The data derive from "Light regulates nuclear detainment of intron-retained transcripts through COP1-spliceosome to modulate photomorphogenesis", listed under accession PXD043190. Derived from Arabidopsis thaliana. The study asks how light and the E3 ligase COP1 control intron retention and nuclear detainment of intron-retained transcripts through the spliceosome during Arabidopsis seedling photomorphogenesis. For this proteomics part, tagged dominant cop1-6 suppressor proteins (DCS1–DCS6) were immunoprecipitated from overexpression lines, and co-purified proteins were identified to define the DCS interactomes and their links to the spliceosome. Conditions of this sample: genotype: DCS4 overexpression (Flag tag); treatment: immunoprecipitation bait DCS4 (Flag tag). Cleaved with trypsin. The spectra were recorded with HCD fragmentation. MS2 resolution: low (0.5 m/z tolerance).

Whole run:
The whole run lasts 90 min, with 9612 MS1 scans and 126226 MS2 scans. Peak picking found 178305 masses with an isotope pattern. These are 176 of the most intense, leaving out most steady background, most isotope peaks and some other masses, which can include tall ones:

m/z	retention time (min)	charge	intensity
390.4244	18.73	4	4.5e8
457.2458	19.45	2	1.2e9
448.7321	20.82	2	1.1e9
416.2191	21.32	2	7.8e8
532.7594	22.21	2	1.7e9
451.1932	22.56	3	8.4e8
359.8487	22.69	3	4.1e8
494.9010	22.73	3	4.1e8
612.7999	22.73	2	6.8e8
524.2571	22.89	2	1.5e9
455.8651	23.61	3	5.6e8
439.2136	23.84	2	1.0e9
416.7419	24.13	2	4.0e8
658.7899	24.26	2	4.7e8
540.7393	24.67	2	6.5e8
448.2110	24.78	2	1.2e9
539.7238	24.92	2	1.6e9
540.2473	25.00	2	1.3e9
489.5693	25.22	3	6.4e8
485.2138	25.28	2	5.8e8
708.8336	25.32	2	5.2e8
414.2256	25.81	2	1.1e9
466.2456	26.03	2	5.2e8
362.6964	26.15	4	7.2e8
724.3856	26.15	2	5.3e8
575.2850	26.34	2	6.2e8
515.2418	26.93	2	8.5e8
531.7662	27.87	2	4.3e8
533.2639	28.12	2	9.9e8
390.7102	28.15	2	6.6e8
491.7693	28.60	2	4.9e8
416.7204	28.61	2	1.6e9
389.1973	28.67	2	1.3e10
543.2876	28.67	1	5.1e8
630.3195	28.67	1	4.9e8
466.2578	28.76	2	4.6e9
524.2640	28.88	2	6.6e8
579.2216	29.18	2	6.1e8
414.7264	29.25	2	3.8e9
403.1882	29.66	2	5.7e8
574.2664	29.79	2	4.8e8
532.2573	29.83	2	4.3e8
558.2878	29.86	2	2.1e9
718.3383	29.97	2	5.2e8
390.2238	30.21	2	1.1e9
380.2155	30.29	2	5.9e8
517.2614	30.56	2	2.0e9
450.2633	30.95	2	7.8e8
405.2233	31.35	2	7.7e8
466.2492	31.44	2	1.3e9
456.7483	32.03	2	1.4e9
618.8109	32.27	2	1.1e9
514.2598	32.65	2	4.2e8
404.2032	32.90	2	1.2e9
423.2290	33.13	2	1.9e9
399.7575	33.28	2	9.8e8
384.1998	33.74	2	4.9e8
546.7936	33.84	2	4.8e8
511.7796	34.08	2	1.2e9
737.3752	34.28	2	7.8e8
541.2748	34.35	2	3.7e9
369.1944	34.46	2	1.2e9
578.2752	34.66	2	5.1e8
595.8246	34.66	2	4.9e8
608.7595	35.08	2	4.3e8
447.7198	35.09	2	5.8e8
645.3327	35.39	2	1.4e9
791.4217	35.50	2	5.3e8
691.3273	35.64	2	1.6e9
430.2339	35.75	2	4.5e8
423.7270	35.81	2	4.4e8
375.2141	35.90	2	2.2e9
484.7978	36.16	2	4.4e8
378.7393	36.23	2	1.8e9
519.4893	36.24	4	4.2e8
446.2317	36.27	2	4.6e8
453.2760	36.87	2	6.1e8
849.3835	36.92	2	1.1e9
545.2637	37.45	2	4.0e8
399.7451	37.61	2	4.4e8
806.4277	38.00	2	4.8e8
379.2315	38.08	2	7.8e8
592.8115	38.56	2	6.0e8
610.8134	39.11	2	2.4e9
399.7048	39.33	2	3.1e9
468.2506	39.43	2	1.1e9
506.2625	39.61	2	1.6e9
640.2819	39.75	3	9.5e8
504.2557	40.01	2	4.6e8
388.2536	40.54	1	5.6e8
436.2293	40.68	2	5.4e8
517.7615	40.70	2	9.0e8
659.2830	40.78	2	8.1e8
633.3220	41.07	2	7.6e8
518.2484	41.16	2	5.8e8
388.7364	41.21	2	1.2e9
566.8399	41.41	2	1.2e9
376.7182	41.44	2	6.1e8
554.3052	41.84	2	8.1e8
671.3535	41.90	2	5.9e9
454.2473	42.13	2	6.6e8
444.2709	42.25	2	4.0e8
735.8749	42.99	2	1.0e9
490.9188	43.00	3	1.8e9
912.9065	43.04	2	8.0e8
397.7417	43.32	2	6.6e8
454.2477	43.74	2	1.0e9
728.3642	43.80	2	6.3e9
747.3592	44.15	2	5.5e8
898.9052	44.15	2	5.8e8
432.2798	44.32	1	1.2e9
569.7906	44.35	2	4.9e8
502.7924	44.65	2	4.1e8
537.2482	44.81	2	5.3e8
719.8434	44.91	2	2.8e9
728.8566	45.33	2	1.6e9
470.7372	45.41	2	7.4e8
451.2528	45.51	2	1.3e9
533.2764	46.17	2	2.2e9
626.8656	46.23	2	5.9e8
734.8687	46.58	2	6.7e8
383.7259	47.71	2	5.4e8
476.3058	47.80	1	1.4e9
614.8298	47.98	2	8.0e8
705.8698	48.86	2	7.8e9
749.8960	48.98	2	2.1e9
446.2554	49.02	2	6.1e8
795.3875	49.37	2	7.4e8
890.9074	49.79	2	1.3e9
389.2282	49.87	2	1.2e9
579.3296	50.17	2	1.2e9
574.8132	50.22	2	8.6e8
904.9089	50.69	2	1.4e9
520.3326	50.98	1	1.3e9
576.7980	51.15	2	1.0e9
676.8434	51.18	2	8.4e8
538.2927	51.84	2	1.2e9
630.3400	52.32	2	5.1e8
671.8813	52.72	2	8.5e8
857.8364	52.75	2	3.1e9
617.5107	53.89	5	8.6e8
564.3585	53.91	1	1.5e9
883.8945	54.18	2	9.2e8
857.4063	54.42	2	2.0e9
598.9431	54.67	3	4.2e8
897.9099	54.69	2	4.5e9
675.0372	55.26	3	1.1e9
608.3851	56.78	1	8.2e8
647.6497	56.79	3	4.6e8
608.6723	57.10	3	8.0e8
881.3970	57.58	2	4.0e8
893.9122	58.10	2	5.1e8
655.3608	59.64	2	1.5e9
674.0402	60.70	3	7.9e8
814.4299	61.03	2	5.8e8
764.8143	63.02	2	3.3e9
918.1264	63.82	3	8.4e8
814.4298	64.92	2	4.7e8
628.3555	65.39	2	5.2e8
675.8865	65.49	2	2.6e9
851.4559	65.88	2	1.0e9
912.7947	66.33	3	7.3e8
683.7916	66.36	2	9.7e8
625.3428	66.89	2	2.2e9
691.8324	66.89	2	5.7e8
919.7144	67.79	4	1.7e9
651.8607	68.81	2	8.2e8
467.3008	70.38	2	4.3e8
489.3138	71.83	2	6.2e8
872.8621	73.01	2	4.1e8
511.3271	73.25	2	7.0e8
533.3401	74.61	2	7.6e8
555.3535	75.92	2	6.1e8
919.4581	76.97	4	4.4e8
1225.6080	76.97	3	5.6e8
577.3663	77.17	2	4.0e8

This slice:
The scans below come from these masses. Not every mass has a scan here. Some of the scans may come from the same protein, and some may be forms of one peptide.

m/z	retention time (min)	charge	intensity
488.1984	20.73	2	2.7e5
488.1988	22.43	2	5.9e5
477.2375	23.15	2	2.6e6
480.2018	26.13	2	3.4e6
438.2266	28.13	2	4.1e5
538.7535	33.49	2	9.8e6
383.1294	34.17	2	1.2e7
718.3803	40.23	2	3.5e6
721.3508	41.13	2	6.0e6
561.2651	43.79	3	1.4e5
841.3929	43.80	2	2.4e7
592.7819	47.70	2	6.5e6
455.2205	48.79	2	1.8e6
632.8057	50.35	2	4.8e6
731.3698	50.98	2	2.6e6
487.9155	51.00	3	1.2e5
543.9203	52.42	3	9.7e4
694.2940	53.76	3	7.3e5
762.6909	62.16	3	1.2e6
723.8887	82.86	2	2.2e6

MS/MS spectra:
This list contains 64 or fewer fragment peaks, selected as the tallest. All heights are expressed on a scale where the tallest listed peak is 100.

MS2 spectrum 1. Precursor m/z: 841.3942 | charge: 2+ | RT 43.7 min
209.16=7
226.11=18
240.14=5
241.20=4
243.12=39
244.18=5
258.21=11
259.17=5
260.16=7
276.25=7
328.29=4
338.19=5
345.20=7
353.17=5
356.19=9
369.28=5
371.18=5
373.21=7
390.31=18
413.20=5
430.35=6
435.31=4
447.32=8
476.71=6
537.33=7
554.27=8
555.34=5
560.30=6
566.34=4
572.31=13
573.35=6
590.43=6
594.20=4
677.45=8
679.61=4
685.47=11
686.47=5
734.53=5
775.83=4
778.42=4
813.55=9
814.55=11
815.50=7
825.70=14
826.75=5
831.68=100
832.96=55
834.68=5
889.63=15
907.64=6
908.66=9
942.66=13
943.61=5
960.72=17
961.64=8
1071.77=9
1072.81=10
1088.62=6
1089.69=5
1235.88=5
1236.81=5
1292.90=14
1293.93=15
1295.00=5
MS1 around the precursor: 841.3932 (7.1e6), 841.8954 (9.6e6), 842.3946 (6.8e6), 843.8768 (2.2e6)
Peak annotations: y2 +IK = 260.16, y5 +NSE = 590.43, y6 +S = 677.45, y7 +G = 734.53, y8 +P = 831.68, y9 +E = 960.72, y10 +Q = 1088.62, y11 +F = 1235.88, y12 +G = 1292.90, b2 +NQ = 243.12, b3 +F = 390.31, b4 +G = 447.32, b5 +F = 594.20, y5-H2O = 572.31, y8-H2O = 813.55, y8-NH3 = 814.55, y9-H2O = 942.66, b2-NH3 = 226.11, b3-NH3 = 373.21, b4-NH3 = 430.35, a5 = 566.34, y8-NH3 isotope = 815.50, y9 isotope = 961.64, y11 isotope = 1236.81
Candidate peptides: {"NQFGFQEPGSNSEIK": "secure"}
From: Phospholipid hydroperoxide glutathione peroxidase 1, chloroplastic (GPX1, P52032)

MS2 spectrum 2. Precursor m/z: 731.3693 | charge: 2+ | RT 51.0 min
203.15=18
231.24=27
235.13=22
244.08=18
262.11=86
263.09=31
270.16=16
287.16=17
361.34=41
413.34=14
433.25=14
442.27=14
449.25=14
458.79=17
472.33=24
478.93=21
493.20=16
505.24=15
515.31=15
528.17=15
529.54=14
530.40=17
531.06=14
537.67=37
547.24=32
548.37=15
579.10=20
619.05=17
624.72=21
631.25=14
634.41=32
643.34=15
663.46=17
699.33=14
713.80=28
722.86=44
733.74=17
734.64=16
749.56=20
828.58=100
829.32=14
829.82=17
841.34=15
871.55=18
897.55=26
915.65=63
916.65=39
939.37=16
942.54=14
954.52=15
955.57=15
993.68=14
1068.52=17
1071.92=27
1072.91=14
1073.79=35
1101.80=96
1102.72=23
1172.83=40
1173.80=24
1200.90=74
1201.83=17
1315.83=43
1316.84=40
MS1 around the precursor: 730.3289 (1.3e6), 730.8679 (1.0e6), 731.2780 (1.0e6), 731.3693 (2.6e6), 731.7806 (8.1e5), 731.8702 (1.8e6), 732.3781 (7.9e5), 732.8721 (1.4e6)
Peak annotations: y2 +DK = 262.11, y3 +V = 361.34, y4 +W = 547.24, y5 +S = 634.41, y6 +D = 749.56, b4 = 472.33, b7 +QLD = 828.58, b8 +S = 915.65, b9 +W = 1101.80, b10 +V = 1200.90, b11 +D = 1315.83, y4-NH3 = 530.40, b8-H2O = 897.55, prec-H2O++ = 722.86, y4 isotope = 548.37, b8 isotope = 916.65, b9 isotope = 1102.72, b10 isotope = 1201.83, b11 isotope = 1316.84
Candidate peptides: {"SLRDQLDSWVDK": "secure"}
From: 26S proteasome non-ATPase regulatory subunit 13 homolog B (RPN9B, Q8GYA6)

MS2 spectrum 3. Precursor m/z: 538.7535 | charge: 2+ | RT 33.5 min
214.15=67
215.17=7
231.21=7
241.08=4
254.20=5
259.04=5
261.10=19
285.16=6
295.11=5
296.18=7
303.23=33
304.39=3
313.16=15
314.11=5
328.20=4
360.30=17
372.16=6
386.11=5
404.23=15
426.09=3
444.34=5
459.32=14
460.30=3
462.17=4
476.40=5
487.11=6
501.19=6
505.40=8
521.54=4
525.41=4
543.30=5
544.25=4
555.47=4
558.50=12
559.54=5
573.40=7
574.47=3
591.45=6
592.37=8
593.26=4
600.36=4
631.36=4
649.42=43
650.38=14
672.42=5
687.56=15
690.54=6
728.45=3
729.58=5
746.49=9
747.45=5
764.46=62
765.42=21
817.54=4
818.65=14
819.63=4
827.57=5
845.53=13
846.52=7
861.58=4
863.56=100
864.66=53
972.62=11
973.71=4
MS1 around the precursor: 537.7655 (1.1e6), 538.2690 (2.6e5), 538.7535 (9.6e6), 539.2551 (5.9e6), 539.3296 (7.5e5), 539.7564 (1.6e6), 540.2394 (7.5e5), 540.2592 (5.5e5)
Peak annotations: y2 +FH = 303.23, y3 +T = 404.23, y4 +T = 505.40, y5 +S = 592.37, y6 +G = 649.42, y7 +D = 764.46, y8 +V = 863.56, b2 +NV = 214.15, b3 +V = 313.16, y6-H2O = 631.36, y8-H2O = 845.53, b3-NH3 = 296.18, a8 or y7-H2O = 746.49, y5 isotope = 593.26, y6 isotope = 650.38, y7 isotope = 765.42, y8-H2O isotope = 846.52, y8 isotope = 864.66
Candidate peptides: {"NVVDGSTTFH": "secure"}
From: Pectinesterase/pectinesterase inhibitor 3 (PME3, O49006) (or a close relative)

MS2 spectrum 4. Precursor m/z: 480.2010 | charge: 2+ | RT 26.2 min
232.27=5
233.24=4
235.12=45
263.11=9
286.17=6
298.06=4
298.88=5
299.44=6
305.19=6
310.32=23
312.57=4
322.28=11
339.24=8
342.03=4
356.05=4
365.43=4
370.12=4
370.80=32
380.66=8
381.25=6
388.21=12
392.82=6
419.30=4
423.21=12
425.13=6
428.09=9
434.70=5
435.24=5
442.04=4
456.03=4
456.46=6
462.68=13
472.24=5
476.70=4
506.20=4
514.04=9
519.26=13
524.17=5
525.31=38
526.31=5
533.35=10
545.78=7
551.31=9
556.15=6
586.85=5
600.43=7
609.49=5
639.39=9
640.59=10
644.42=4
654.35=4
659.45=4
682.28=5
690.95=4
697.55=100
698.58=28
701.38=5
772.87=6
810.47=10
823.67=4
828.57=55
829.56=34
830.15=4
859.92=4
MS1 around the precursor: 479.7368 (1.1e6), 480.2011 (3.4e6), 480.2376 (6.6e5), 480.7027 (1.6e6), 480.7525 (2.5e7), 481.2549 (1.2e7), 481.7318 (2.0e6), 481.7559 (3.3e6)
Peak annotations: y2 +YK = 310.32, y3 +A = 381.25, y5 +SG = 525.31, y6 +D = 640.59, y7 +G = 697.55, y8 +M = 828.57, b2 +MM = 263.11, b4 +GD = 435.24, y8-H2O = 810.47, a2 = 235.12, a6 = 551.31, y5 isotope = 526.31, y7 isotope = 698.58, y8 isotope = 829.56
Candidate peptides: {"MMGDSGAYK": "secure"}
From: Mitochondrial uncoupling protein 1 (PUMP1, O81845)

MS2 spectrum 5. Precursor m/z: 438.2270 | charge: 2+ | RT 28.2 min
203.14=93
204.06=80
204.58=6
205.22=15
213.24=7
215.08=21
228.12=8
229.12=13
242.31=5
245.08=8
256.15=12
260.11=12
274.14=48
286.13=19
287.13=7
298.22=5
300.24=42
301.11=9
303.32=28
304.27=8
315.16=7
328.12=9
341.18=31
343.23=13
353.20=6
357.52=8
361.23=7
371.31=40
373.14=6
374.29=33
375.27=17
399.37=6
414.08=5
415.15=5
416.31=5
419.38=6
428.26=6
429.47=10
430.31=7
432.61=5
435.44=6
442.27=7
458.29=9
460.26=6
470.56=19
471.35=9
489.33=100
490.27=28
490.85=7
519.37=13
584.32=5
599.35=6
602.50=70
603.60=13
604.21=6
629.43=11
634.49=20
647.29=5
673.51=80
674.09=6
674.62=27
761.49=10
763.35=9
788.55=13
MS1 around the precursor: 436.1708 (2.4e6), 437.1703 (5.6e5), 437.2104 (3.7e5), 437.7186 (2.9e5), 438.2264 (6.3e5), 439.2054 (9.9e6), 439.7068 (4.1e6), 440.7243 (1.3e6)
Peak annotations: y3 +VGK = 303.32, y4 +A = 374.29, y5 +D = 489.33, y6 +I = 602.50, y7 +A = 673.51, y8 +D = 788.55, b2 +SD = 203.14, b3 +A = 274.14, y6-H2O = 584.32, b3-H2O = 256.15, prec-H2O++ = 429.47, y5 isotope = 490.27, y6 isotope = 603.60
Candidate peptides: {"SDAIDAVGK": "secure"}
From: Nuclear pore complex protein NUP50B (NUP50B, Q9LW88)

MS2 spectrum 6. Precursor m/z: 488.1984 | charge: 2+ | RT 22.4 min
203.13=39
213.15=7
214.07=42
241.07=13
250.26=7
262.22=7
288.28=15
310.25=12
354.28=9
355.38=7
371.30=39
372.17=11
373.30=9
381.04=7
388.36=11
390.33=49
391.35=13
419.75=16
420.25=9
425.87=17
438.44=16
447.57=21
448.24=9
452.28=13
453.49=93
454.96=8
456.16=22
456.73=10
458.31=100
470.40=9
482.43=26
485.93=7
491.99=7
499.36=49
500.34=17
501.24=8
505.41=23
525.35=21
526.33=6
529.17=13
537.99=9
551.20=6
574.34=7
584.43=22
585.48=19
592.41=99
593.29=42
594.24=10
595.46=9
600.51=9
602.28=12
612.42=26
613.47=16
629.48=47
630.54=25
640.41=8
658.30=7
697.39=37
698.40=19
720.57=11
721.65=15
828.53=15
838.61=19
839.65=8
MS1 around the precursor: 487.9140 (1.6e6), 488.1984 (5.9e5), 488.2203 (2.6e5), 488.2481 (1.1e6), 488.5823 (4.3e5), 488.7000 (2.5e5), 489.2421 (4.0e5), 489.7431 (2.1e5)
Against scan 4, this peptide measures about 15.99 Da heavier. Shared peaks include scan 4's y2, y3, y5, y6, y7 and y8.
Peak annotations: y2 +YK = 310.25, y3 +A = 381.04, y4 +G = 438.44, y5 +S = 525.35, y6 +D = 640.41, y7 +G = 697.39, y8 +M = 828.53, b2-NH3 = 262.22, y5 isotope = 526.33, y7 isotope = 698.40
Candidate peptides: {"M[Oxidation]MGDSGAYK": "favoured", "MM[Oxidation]GDSGAYK": "outside chance"}
Positional isomers that this scan does not fully resolve.
From: Mitochondrial uncoupling protein 1 (PUMP1, O81845)

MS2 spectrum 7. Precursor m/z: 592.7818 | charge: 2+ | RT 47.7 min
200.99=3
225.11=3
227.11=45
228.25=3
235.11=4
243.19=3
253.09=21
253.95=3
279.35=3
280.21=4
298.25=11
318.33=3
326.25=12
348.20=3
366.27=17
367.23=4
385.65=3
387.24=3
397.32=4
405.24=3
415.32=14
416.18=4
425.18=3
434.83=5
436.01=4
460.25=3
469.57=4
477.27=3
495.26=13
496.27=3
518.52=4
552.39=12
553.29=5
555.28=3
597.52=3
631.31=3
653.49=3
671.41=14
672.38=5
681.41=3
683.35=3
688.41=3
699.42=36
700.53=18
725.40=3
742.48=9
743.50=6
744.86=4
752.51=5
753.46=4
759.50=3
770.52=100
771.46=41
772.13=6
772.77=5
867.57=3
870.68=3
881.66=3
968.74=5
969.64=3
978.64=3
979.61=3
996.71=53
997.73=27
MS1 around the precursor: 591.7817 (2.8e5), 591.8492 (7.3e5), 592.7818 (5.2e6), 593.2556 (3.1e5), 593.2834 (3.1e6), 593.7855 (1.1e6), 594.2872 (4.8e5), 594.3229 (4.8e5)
Peak annotations: y3 +EVA = 318.33, y4 +P = 415.32, b2 +DH = 253.09, b3 +I = 366.27, b4 +E = 495.26, b5 +G = 552.39, b6 +F = 699.42, b7 +A = 770.52, b8 +P = 867.57, b9 +E = 996.71, y4-H2O = 397.32, b2-H2O = 235.11, b3-H2O = 348.20, b4-H2O = 477.27, b6-H2O = 681.41, b7-H2O = 752.51, b9-H2O = 978.64, a2 = 225.11, a6 = 671.41, a7 = 742.48, b3 isotope = 367.23, y4 isotope = 416.18, b4 isotope = 496.27, b5 isotope = 553.29, b6 isotope = 700.53, b7 isotope = 771.46, b9 isotope = 997.73
Candidate peptides: {"DHIEGFAPEVA": "secure"}
From: Proline--tRNA ligase, cytoplasmic (At3g62120, Q9M1R2)

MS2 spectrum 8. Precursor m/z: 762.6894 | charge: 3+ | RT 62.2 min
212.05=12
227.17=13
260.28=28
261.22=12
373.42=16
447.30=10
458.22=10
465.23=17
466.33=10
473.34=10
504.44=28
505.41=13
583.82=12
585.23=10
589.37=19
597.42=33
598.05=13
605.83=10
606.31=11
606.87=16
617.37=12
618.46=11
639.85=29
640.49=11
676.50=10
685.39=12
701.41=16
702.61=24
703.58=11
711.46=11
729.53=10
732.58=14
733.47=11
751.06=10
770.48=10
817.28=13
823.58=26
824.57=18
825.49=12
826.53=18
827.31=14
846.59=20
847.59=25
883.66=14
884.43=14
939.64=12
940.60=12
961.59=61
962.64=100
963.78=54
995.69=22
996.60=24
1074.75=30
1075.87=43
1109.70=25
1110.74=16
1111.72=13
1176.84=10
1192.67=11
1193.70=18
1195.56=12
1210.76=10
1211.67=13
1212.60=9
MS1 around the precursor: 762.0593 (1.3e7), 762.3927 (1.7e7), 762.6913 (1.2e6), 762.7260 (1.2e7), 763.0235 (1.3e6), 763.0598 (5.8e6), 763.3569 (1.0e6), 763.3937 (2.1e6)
Peak annotations: -
Candidate peptides: no peptide assigned

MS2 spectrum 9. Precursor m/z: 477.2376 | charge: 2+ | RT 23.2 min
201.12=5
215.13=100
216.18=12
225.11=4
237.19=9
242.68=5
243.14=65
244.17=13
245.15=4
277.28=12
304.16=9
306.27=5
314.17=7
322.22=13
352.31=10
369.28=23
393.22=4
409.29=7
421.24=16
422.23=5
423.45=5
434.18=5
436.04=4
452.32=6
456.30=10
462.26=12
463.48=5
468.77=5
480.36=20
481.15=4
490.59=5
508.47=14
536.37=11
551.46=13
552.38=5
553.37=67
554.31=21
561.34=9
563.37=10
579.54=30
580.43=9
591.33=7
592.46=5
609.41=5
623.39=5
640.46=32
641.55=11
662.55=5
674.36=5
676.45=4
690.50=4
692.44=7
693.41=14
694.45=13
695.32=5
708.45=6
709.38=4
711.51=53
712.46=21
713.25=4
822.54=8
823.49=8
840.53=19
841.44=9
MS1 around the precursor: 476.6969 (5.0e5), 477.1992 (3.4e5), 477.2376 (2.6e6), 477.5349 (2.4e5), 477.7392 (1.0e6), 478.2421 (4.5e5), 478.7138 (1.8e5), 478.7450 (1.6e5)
Peak annotations: y3 +HVN = 369.28, y4 +S = 456.30, y5 +P = 553.37, y5++ = 277.28, y6 +S = 640.46, y7 +A = 711.51, y8 +E = 840.53, b2 +LE = 243.14, b3 +A = 314.17, y3-NH3 = 352.31, y5-NH3 = 536.37, y6-NH3 = 623.39, y7-H2O = 693.41, y8-H2O = 822.54, b2-H2O = 225.11, b5-H2O = 480.36, a2 = 215.13, y5 isotope = 554.31, y6 isotope = 641.55, y7 isotope = 712.46, y8 isotope = 841.44
Candidate peptides: {"LEASPSHVN": "secure"}
From: Phosphoglucan, water dikinase, chloroplastic (GWD3, Q6ZY51)

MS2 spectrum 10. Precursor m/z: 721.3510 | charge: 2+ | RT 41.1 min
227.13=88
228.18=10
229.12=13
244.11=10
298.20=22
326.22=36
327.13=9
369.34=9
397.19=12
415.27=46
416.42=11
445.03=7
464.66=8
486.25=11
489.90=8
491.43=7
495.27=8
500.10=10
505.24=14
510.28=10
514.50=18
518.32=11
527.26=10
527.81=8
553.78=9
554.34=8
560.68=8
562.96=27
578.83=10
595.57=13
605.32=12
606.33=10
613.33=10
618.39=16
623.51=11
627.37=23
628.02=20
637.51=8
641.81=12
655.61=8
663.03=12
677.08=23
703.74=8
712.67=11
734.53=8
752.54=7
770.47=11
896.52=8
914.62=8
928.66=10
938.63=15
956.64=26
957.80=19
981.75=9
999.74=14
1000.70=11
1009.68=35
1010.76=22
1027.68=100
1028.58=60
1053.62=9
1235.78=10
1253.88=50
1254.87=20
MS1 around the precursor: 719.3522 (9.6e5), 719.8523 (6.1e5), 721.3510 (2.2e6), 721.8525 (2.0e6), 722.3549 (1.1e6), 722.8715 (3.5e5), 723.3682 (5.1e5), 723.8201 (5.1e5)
Relative to scan 7, this peptide measures about 257.14 Da heavier. Shared peaks include that scan's y4. Shifted by that mass: scan 7's b2 to 510.28 (b4 here), b3 to 623.51 (b5 here), b4 to 752.54 (b6 here), b6 to 956.64 (b8 here), b7 to 1027.68 (b9 here).
Peak annotations: y4 = 415.27, y5 +A = 486.25, b4 = 510.28, b5 +I = 623.51, b6 +E = 752.54, b8 +GF = 956.64, b9 +A = 1027.68, b11 +PE = 1253.88, y9-H2O = 914.62, b5-H2O = 605.32, b6-H2O = 734.53, b8-H2O = 938.63, b9-H2O = 1009.68, b11-H2O = 1235.78, a5 = 595.57, prec-H2O++ = 712.67, y4 isotope = 416.42, b8 isotope = 957.80, b9-H2O isotope = 1010.76, b9 isotope = 1028.58, b11 isotope = 1254.87
Candidate peptides: {"EKDHIEGFAPEVA": "secure"}
From: Proline--tRNA ligase, cytoplasmic (At3g62120, Q9M1R2)

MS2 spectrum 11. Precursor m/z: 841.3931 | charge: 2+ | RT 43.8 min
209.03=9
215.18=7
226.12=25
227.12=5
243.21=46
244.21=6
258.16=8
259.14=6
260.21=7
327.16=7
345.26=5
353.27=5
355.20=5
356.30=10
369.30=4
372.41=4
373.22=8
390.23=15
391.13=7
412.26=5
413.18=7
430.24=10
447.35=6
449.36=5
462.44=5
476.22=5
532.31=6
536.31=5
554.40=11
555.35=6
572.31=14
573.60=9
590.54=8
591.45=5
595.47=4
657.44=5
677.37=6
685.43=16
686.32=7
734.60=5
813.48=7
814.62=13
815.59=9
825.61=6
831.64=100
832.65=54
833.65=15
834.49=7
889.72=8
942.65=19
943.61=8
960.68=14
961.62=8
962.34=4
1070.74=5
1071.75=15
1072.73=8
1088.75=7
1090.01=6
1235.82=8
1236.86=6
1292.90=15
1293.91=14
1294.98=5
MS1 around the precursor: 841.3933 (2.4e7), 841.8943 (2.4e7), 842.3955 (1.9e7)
Same precursor as scan 1 and at about the same time. The peaks in common include scan 1's y5, y6, y7, y8, y9, y10, y11 and y12.
Peak annotations: y2 +IK = 260.21, y5 +NSE = 590.54, y6 +S = 677.37, y7 +G = 734.60, y8 +P = 831.64, y9 +E = 960.68, y10 +Q = 1088.75, y11 +F = 1235.82, y12 +G = 1292.90, b2 +NQ = 243.21, b3 +F = 390.23, b4 +G = 447.35, y5-NH3 = 573.60, y8-H2O = 813.48, y8-NH3 = 814.62, y9-H2O = 942.65, y10-H2O = 1070.74, y10-NH3 = 1071.75, b2-NH3 = 226.12, b3-NH3 = 373.22, b4-NH3 = 430.24, a2 = 215.18, y9-H2O isotope = 943.61, y9 isotope = 961.62, y10-NH3 isotope = 1072.73, y11 isotope = 1236.86, y12 isotope = 1293.91
Candidate peptides: {"NQFGFQEPGSNSEIK": "secure"}
From: Phospholipid hydroperoxide glutathione peroxidase 1, chloroplastic (GPX1, P52032)

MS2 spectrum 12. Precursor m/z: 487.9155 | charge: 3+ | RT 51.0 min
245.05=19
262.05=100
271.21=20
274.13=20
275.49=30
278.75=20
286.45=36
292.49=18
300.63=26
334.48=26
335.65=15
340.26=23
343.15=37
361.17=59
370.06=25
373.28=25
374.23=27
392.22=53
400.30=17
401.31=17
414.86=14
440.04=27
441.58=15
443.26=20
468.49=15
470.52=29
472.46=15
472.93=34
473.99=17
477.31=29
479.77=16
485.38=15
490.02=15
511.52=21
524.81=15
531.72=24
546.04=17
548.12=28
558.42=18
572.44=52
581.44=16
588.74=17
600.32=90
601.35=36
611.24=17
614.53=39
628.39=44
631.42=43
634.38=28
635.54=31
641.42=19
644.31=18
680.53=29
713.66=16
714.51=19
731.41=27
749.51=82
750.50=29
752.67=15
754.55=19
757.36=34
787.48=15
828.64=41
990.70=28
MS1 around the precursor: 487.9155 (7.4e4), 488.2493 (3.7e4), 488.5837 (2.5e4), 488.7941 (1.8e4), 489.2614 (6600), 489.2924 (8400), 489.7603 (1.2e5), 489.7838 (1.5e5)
The same neutral mass as scan 2, in a different charge state and at about the same time. Recurring here: scan 2's b4, b7, y2, y3, y5 and y6.
Peak annotations: y2 +DK = 262.05, y3 +V = 361.17, y5 +SW = 634.38, y6 +D = 749.51, y8 +QL = 990.70, y10++ +RD = 631.42, b4 = 472.46, b5 +Q = 600.32, b7 +LD = 828.64, b7++ = 414.86, b3-NH3 = 340.26, b5 isotope = 601.35, y6 isotope = 750.50
Candidate peptides: {"SLRDQLDSWVDK": "secure"}
From: 26S proteasome non-ATPase regulatory subunit 13 homolog B (RPN9B, Q8GYA6)

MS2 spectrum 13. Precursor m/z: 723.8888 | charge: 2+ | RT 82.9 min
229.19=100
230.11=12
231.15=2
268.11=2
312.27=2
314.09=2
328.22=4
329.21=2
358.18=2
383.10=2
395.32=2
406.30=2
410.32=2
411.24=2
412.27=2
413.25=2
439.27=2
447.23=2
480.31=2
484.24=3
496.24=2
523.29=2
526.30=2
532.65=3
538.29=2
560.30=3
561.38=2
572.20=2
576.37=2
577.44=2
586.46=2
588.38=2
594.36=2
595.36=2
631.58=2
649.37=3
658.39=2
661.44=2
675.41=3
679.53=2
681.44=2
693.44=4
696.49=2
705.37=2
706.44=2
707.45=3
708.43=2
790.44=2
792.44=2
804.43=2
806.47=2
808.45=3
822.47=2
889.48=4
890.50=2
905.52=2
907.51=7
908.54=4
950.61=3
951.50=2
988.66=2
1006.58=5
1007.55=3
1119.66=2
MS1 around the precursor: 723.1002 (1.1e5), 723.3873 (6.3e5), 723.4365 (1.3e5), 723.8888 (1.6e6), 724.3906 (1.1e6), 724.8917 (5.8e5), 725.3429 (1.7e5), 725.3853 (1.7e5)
Peak annotations: y2 +PI = 229.19, y3 +V = 328.22, b3 +VDV = 314.09, b6 +STF = 649.37, b8 +EE = 907.51, b9 +V = 1006.58, b10 +L = 1119.66, b5-H2O = 484.24, b8-H2O = 889.48, b8-H2O isotope = 890.50, b8 isotope = 908.54, b9 isotope = 1007.55
Candidate peptides: {"VDVSTFEEVLVPI": "secure"}
From: Thiocyanate methyltransferase 1 (HOL1, Q0WP12)

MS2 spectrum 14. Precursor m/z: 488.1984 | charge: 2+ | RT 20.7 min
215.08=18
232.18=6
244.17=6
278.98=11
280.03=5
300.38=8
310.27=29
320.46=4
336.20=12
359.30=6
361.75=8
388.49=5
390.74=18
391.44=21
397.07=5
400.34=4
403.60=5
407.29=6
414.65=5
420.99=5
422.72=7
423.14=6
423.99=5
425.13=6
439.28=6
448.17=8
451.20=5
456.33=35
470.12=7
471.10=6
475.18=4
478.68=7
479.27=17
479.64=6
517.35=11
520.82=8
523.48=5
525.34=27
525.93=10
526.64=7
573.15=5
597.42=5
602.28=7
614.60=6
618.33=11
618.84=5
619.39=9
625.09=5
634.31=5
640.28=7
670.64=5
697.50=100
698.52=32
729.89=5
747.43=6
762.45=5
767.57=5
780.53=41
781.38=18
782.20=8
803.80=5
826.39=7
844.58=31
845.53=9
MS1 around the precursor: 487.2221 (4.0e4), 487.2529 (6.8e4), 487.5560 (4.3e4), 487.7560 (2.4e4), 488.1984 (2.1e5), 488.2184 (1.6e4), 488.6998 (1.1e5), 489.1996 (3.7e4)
Compared with scan 4, this peptide measures about 15.99 Da heavier. The peaks in common include scan 4's y2, y5 and y7. Shifted by that mass: scan 4's b2 to 278.98, b4 to 451.20, y8 to 844.58.
Peak annotations: y2 +YK = 310.27, y5 +SGA = 525.34, y7 +GD = 697.50, y8 +M[Oxidation] = 844.58, b2 +MM[Oxidation] = 278.98, b3 +G = 336.20, b4 +D = 451.20, y8-H2O = 826.39, prec-H2O++ = 479.27, y7 isotope = 698.52, y8 isotope = 845.53
Candidate peptides: {"MM[Oxidation]GDSGAYK": "favoured", "M[Oxidation]MGDSGAYK": "outside chance"}
Positional isomers that this scan does not fully resolve.
From: Mitochondrial uncoupling protein 1 (PUMP1, O81845)

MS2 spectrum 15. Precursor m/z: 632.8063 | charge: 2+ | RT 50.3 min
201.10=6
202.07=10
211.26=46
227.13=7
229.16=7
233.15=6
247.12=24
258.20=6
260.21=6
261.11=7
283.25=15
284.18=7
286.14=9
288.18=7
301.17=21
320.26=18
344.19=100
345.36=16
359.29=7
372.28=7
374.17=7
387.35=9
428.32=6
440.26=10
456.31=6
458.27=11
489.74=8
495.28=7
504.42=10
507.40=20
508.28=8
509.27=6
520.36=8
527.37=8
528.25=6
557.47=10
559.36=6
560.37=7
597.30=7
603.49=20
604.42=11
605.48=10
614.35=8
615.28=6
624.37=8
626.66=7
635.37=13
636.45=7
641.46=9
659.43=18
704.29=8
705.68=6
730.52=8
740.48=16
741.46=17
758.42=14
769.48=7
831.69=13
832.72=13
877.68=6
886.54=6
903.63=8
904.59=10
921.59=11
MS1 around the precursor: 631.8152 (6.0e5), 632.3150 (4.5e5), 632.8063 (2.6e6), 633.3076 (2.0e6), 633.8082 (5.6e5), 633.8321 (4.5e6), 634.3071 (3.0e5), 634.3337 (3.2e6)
Peak annotations: y2 +LD = 247.12, y3 +P = 344.19, y4 +Y = 507.40, b2 +NS = 202.07, b3 +V = 301.17, b4 +A = 372.28, b7 +TGE = 659.43, b8 +V = 758.42, b9 +Y = 921.59, y2-H2O = 229.16, b3-H2O = 283.25, b5-NH3 = 456.31, b8-H2O = 740.48, b8-NH3 = 741.46, y4 isotope = 508.28
Candidate peptides: {"NSVATGEVYPLD": "secure"}
From: 3-isopropylmalate dehydratase small subunit 1 (SSU1, Q9ZW85)

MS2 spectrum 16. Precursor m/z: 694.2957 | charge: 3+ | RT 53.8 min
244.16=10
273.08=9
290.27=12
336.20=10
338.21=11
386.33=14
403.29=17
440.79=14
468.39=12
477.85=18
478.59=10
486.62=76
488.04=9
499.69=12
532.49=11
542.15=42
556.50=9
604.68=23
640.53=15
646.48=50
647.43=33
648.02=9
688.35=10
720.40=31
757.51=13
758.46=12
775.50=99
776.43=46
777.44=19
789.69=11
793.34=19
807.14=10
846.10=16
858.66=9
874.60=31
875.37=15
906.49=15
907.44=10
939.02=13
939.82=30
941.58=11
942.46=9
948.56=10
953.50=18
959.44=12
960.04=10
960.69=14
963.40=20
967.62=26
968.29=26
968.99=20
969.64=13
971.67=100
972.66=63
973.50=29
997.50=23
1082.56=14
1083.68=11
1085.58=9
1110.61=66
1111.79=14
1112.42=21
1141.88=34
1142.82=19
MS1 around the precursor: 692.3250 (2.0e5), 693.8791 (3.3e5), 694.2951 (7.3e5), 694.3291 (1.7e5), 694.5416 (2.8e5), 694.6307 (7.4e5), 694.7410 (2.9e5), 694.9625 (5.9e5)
Peak annotations: -
Candidate peptides: no peptide assigned

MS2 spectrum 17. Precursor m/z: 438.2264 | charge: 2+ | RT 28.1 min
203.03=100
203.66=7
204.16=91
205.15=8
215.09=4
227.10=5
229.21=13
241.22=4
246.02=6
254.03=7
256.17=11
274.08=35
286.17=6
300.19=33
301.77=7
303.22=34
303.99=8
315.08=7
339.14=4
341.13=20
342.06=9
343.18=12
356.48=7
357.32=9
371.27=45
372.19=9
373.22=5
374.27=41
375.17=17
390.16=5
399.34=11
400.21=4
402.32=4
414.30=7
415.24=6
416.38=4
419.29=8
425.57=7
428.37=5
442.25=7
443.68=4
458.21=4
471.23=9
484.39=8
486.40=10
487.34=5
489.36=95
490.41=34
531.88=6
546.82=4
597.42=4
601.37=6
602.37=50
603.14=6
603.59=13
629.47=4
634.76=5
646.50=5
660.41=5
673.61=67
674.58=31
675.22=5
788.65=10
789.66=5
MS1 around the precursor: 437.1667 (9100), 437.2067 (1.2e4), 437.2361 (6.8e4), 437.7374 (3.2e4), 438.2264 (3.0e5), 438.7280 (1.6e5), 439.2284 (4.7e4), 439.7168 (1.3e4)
The same precursor as scan 5 and at about the same time. Shared peaks include that scan's b2, b3, y3, y4, y5, y6 and y7.
Peak annotations: y2 +GK = 204.16, y3 +V = 303.22, y4 +A = 374.27, y5 +D = 489.36, y6 +I = 602.37, y7 +A = 673.61, b2 +SD = 203.03, b3 +A = 274.08, y3-NH3 = 286.17, y4-NH3 = 357.32, y5-H2O = 471.23, b3-H2O = 256.17, y5 isotope = 490.41, y7 isotope = 674.58
Candidate peptides: {"SDAIDAVGK": "secure"}
From: Nuclear pore complex protein NUP50B (NUP50B, Q9LW88)

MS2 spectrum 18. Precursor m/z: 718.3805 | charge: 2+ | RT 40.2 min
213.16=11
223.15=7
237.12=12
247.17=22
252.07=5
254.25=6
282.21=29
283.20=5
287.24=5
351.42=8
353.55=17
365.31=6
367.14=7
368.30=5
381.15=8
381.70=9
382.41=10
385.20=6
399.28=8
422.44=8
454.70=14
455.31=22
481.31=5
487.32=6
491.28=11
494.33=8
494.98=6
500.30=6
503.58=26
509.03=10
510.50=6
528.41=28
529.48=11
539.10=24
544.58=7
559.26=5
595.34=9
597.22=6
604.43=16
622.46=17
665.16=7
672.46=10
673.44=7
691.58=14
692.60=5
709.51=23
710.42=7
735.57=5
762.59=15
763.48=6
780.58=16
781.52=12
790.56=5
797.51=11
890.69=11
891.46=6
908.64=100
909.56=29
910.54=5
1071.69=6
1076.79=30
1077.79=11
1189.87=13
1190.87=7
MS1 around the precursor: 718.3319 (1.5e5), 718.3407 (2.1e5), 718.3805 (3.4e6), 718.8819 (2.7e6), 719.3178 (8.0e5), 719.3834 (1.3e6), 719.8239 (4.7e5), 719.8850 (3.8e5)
Peak annotations: y2 +VE = 247.17, y5 +PAL = 528.41, b3 +VHN = 351.42, b4 +A = 422.44, b6 +SL = 622.46, b8 +SA = 780.58, b9 +Q = 908.64, b10++ +P = 503.58, b11 +A = 1076.79, b11++ = 539.10, b12 +L = 1189.87, y5-H2O = 510.50, y8-NH3 = 797.51, b5-H2O = 491.28, b6-H2O = 604.43, b7-H2O = 691.58, b8-H2O = 762.59, a5 = 481.31, y5 isotope = 529.48, b9 isotope = 909.56, b11 isotope = 1077.79, b12 isotope = 1190.87
Candidate peptides: {"VHNASLSAQPALVE": "secure"}
From: 26S proteasome non-ATPase regulatory subunit 13 homolog B (RPN9B, Q8GYA6)

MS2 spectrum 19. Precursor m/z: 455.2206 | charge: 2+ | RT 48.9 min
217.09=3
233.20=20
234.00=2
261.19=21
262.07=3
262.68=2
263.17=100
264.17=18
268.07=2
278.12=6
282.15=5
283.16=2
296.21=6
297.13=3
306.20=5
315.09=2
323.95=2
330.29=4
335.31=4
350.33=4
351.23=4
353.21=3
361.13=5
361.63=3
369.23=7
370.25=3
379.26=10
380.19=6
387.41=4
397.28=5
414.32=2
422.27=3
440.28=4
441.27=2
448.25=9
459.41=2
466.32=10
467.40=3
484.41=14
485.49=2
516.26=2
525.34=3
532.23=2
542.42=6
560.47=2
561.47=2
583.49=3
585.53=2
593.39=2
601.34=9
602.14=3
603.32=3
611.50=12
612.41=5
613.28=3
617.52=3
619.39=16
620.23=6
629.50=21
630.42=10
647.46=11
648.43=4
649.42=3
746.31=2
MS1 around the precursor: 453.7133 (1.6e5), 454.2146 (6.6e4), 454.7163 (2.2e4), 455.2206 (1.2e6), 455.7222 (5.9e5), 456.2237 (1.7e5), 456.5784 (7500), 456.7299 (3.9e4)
Peak annotations: y2 +PF = 263.17, y3 +S = 350.33, b2 +YP = 261.19, b4 +PT = 459.41, b5 +T = 560.47, b6 +S = 647.46, b6-H2O = 629.50, a2 = 233.20, a3 = 330.29, a6 = 619.39, b6-H2O isotope = 630.42, b6 isotope = 648.43
Candidate peptides: {"YPPTTSPF": "probable"}
From: Phospholipid hydroperoxide glutathione peroxidase 1, chloroplastic (GPX1, P52032) (or a close relative)

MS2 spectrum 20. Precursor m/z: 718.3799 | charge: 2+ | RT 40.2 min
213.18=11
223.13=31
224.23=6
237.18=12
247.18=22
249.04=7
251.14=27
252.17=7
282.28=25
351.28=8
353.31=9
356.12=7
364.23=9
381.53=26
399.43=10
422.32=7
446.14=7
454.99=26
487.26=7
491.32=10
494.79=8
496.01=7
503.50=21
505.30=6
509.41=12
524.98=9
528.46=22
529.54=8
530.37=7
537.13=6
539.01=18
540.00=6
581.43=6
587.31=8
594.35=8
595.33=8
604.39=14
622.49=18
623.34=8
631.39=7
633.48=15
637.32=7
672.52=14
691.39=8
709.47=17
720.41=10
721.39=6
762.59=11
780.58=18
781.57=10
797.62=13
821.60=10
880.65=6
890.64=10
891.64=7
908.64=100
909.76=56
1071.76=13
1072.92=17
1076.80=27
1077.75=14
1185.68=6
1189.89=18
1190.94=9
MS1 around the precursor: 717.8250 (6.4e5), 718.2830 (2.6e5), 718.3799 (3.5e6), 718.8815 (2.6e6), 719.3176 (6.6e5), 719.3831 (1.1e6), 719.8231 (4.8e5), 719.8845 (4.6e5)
The same precursor as scan 18 and at about the same time. Recurring here: scan 18's b8, b9, b10++, b11, b11++, b12, y2 and y5.
Peak annotations: y2 +VE = 247.18, y5 +PAL = 528.46, b2 +VH = 237.18, b3 +N = 351.28, b4 +A = 422.32, b5 +S = 509.41, b6 +L = 622.49, b7 +S = 709.47, b8 +A = 780.58, b9 +Q = 908.64, b9++ = 454.99, b10++ +P = 503.50, b11 +A = 1076.80, b11++ = 539.01, b12 +L = 1189.89, b5-H2O = 491.32, b6-H2O = 604.39, b8-H2O = 762.59, b9-H2O = 890.64, a9 = 880.65, y5 isotope = 529.54, b6 isotope = 623.34, b8 isotope = 781.57, b9 isotope = 909.76, b11 isotope = 1077.75, b12 isotope = 1190.94
Candidate peptides: {"VHNASLSAQPALVE": "secure"}
From: 26S proteasome non-ATPase regulatory subunit 13 homolog B (RPN9B, Q8GYA6)

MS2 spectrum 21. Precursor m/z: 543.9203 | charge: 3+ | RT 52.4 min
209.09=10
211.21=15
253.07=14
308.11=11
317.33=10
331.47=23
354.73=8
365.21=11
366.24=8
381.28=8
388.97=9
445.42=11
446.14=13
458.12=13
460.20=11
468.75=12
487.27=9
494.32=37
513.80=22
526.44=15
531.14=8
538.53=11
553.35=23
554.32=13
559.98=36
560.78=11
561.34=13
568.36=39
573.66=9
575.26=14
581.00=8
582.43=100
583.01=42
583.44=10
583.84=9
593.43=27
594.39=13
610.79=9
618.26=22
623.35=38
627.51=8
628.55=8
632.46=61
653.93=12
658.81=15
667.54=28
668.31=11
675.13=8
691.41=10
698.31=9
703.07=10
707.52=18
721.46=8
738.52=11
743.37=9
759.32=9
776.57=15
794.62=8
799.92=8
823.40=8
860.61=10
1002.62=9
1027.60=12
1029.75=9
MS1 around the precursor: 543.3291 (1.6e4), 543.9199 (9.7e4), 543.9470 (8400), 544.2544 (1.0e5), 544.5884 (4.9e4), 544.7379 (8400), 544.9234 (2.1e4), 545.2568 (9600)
Peak annotations: y7 = 776.57, y13++ = 759.32, b4 = 494.32, b5 +V = 593.43, b6 +N = 707.52, b9++ +FGD = 513.80, b10++ +H = 582.43, b12++ +VA = 667.54, y10-H2O++ = 559.98, b2-H2O = 211.21, y7++ or b10+++ = 388.97, b5 isotope = 594.39
Candidate peptides: {"LDHQVNFGDHVAMF": "secure"}
From: Phosphoglucan, water dikinase, chloroplastic (GWD3, Q6ZY51)

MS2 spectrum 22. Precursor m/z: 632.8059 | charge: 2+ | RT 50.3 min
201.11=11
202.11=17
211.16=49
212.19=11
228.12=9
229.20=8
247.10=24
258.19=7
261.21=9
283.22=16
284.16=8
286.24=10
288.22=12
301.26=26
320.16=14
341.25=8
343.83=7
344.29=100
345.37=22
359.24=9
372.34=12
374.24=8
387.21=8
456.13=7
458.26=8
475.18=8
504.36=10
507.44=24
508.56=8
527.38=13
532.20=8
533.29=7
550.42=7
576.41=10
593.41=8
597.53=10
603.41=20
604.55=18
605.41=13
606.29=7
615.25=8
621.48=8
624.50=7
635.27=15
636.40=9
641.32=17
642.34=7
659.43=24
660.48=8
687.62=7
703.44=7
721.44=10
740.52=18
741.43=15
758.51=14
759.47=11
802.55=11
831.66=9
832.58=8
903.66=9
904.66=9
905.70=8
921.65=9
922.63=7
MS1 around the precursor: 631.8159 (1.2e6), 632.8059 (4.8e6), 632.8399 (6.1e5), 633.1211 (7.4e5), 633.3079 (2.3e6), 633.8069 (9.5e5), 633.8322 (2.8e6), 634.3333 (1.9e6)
Same precursor as scan 15 and at about the same time. The peaks in common include that scan's b3, b4, b7, b8, b9, y2, y3 and y4.
Peak annotations: y2 +LD = 247.10, y3 +P = 344.29, y4 +Y = 507.44, b2 +NS = 202.11, b3 +V = 301.26, b4 +A = 372.34, b7 +TGE = 659.43, b8 +V = 758.51, b9 +Y = 921.65, b3-H2O = 283.22, b7-H2O = 641.32, b8-H2O = 740.52, y4 isotope = 508.56, b7 isotope = 660.48
Candidate peptides: {"NSVATGEVYPLD": "secure"}
From: 3-isopropylmalate dehydratase small subunit 1 (SSU1, Q9ZW85)

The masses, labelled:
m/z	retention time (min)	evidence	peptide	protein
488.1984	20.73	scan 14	MM[Oxidation]GDSGAYK (site uncertain)	PUMP1
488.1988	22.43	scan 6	M[Oxidation]MGDSGAYK (site uncertain)	PUMP1
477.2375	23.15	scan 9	LEASPSHVN	GWD3
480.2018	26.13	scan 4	MMGDSGAYK	PUMP1
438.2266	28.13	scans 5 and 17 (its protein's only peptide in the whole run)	SDAIDAVGK	NUP50B (rests on one peptide)
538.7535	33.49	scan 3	NVVDGSTTFH	PME3 (or a close relative)
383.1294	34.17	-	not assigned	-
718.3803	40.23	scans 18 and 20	VHNASLSAQPALVE	RPN9B
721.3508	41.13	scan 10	EKDHIEGFAPEVA	At3g62120
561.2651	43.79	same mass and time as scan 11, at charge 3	NQFGFQEPGSNSEIK	GPX1
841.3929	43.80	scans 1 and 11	NQFGFQEPGSNSEIK	GPX1
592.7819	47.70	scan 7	DHIEGFAPEVA	At3g62120
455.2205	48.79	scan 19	YPPTTSPF	GPX1 (or a close relative)
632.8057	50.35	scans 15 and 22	NSVATGEVYPLD	SSU1
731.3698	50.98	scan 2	SLRDQLDSWVDK	RPN9B
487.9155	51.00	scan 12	SLRDQLDSWVDK	RPN9B
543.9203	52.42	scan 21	LDHQVNFGDHVAMF	GWD3
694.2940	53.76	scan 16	not assigned	-
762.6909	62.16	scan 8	not assigned	-
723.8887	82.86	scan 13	VDVSTFEEVLVPI	HOL1

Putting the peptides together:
- Scans 1, 11 and 19: 2 peptides of Phospholipid hydroperoxide glutathione peroxidase 1, chloroplastic (GPX1, P52032). These scans cover residues 141-155 and 217-224 of its 236 residues. 1 of the peptides could also come from a close relative.
- Scans 2, 12, 18 and 20: 2 peptides of 26S proteasome non-ATPase regulatory subunit 13 homolog B (RPN9B, Q8GYA6). These scans cover residues 259-272 and 357-368 of its 386 residues.
- Scans 7 and 10: 2 peptides of Proline--tRNA ligase, cytoplasmic (At3g62120, Q9M1R2). These scans cover residues 123-135 of its 530 residues.
- Scans 9 and 21: 2 peptides of Phosphoglucan, water dikinase, chloroplastic (GWD3, Q6ZY51). These scans cover residues 80-93 and 793-801 of its 1196 residues.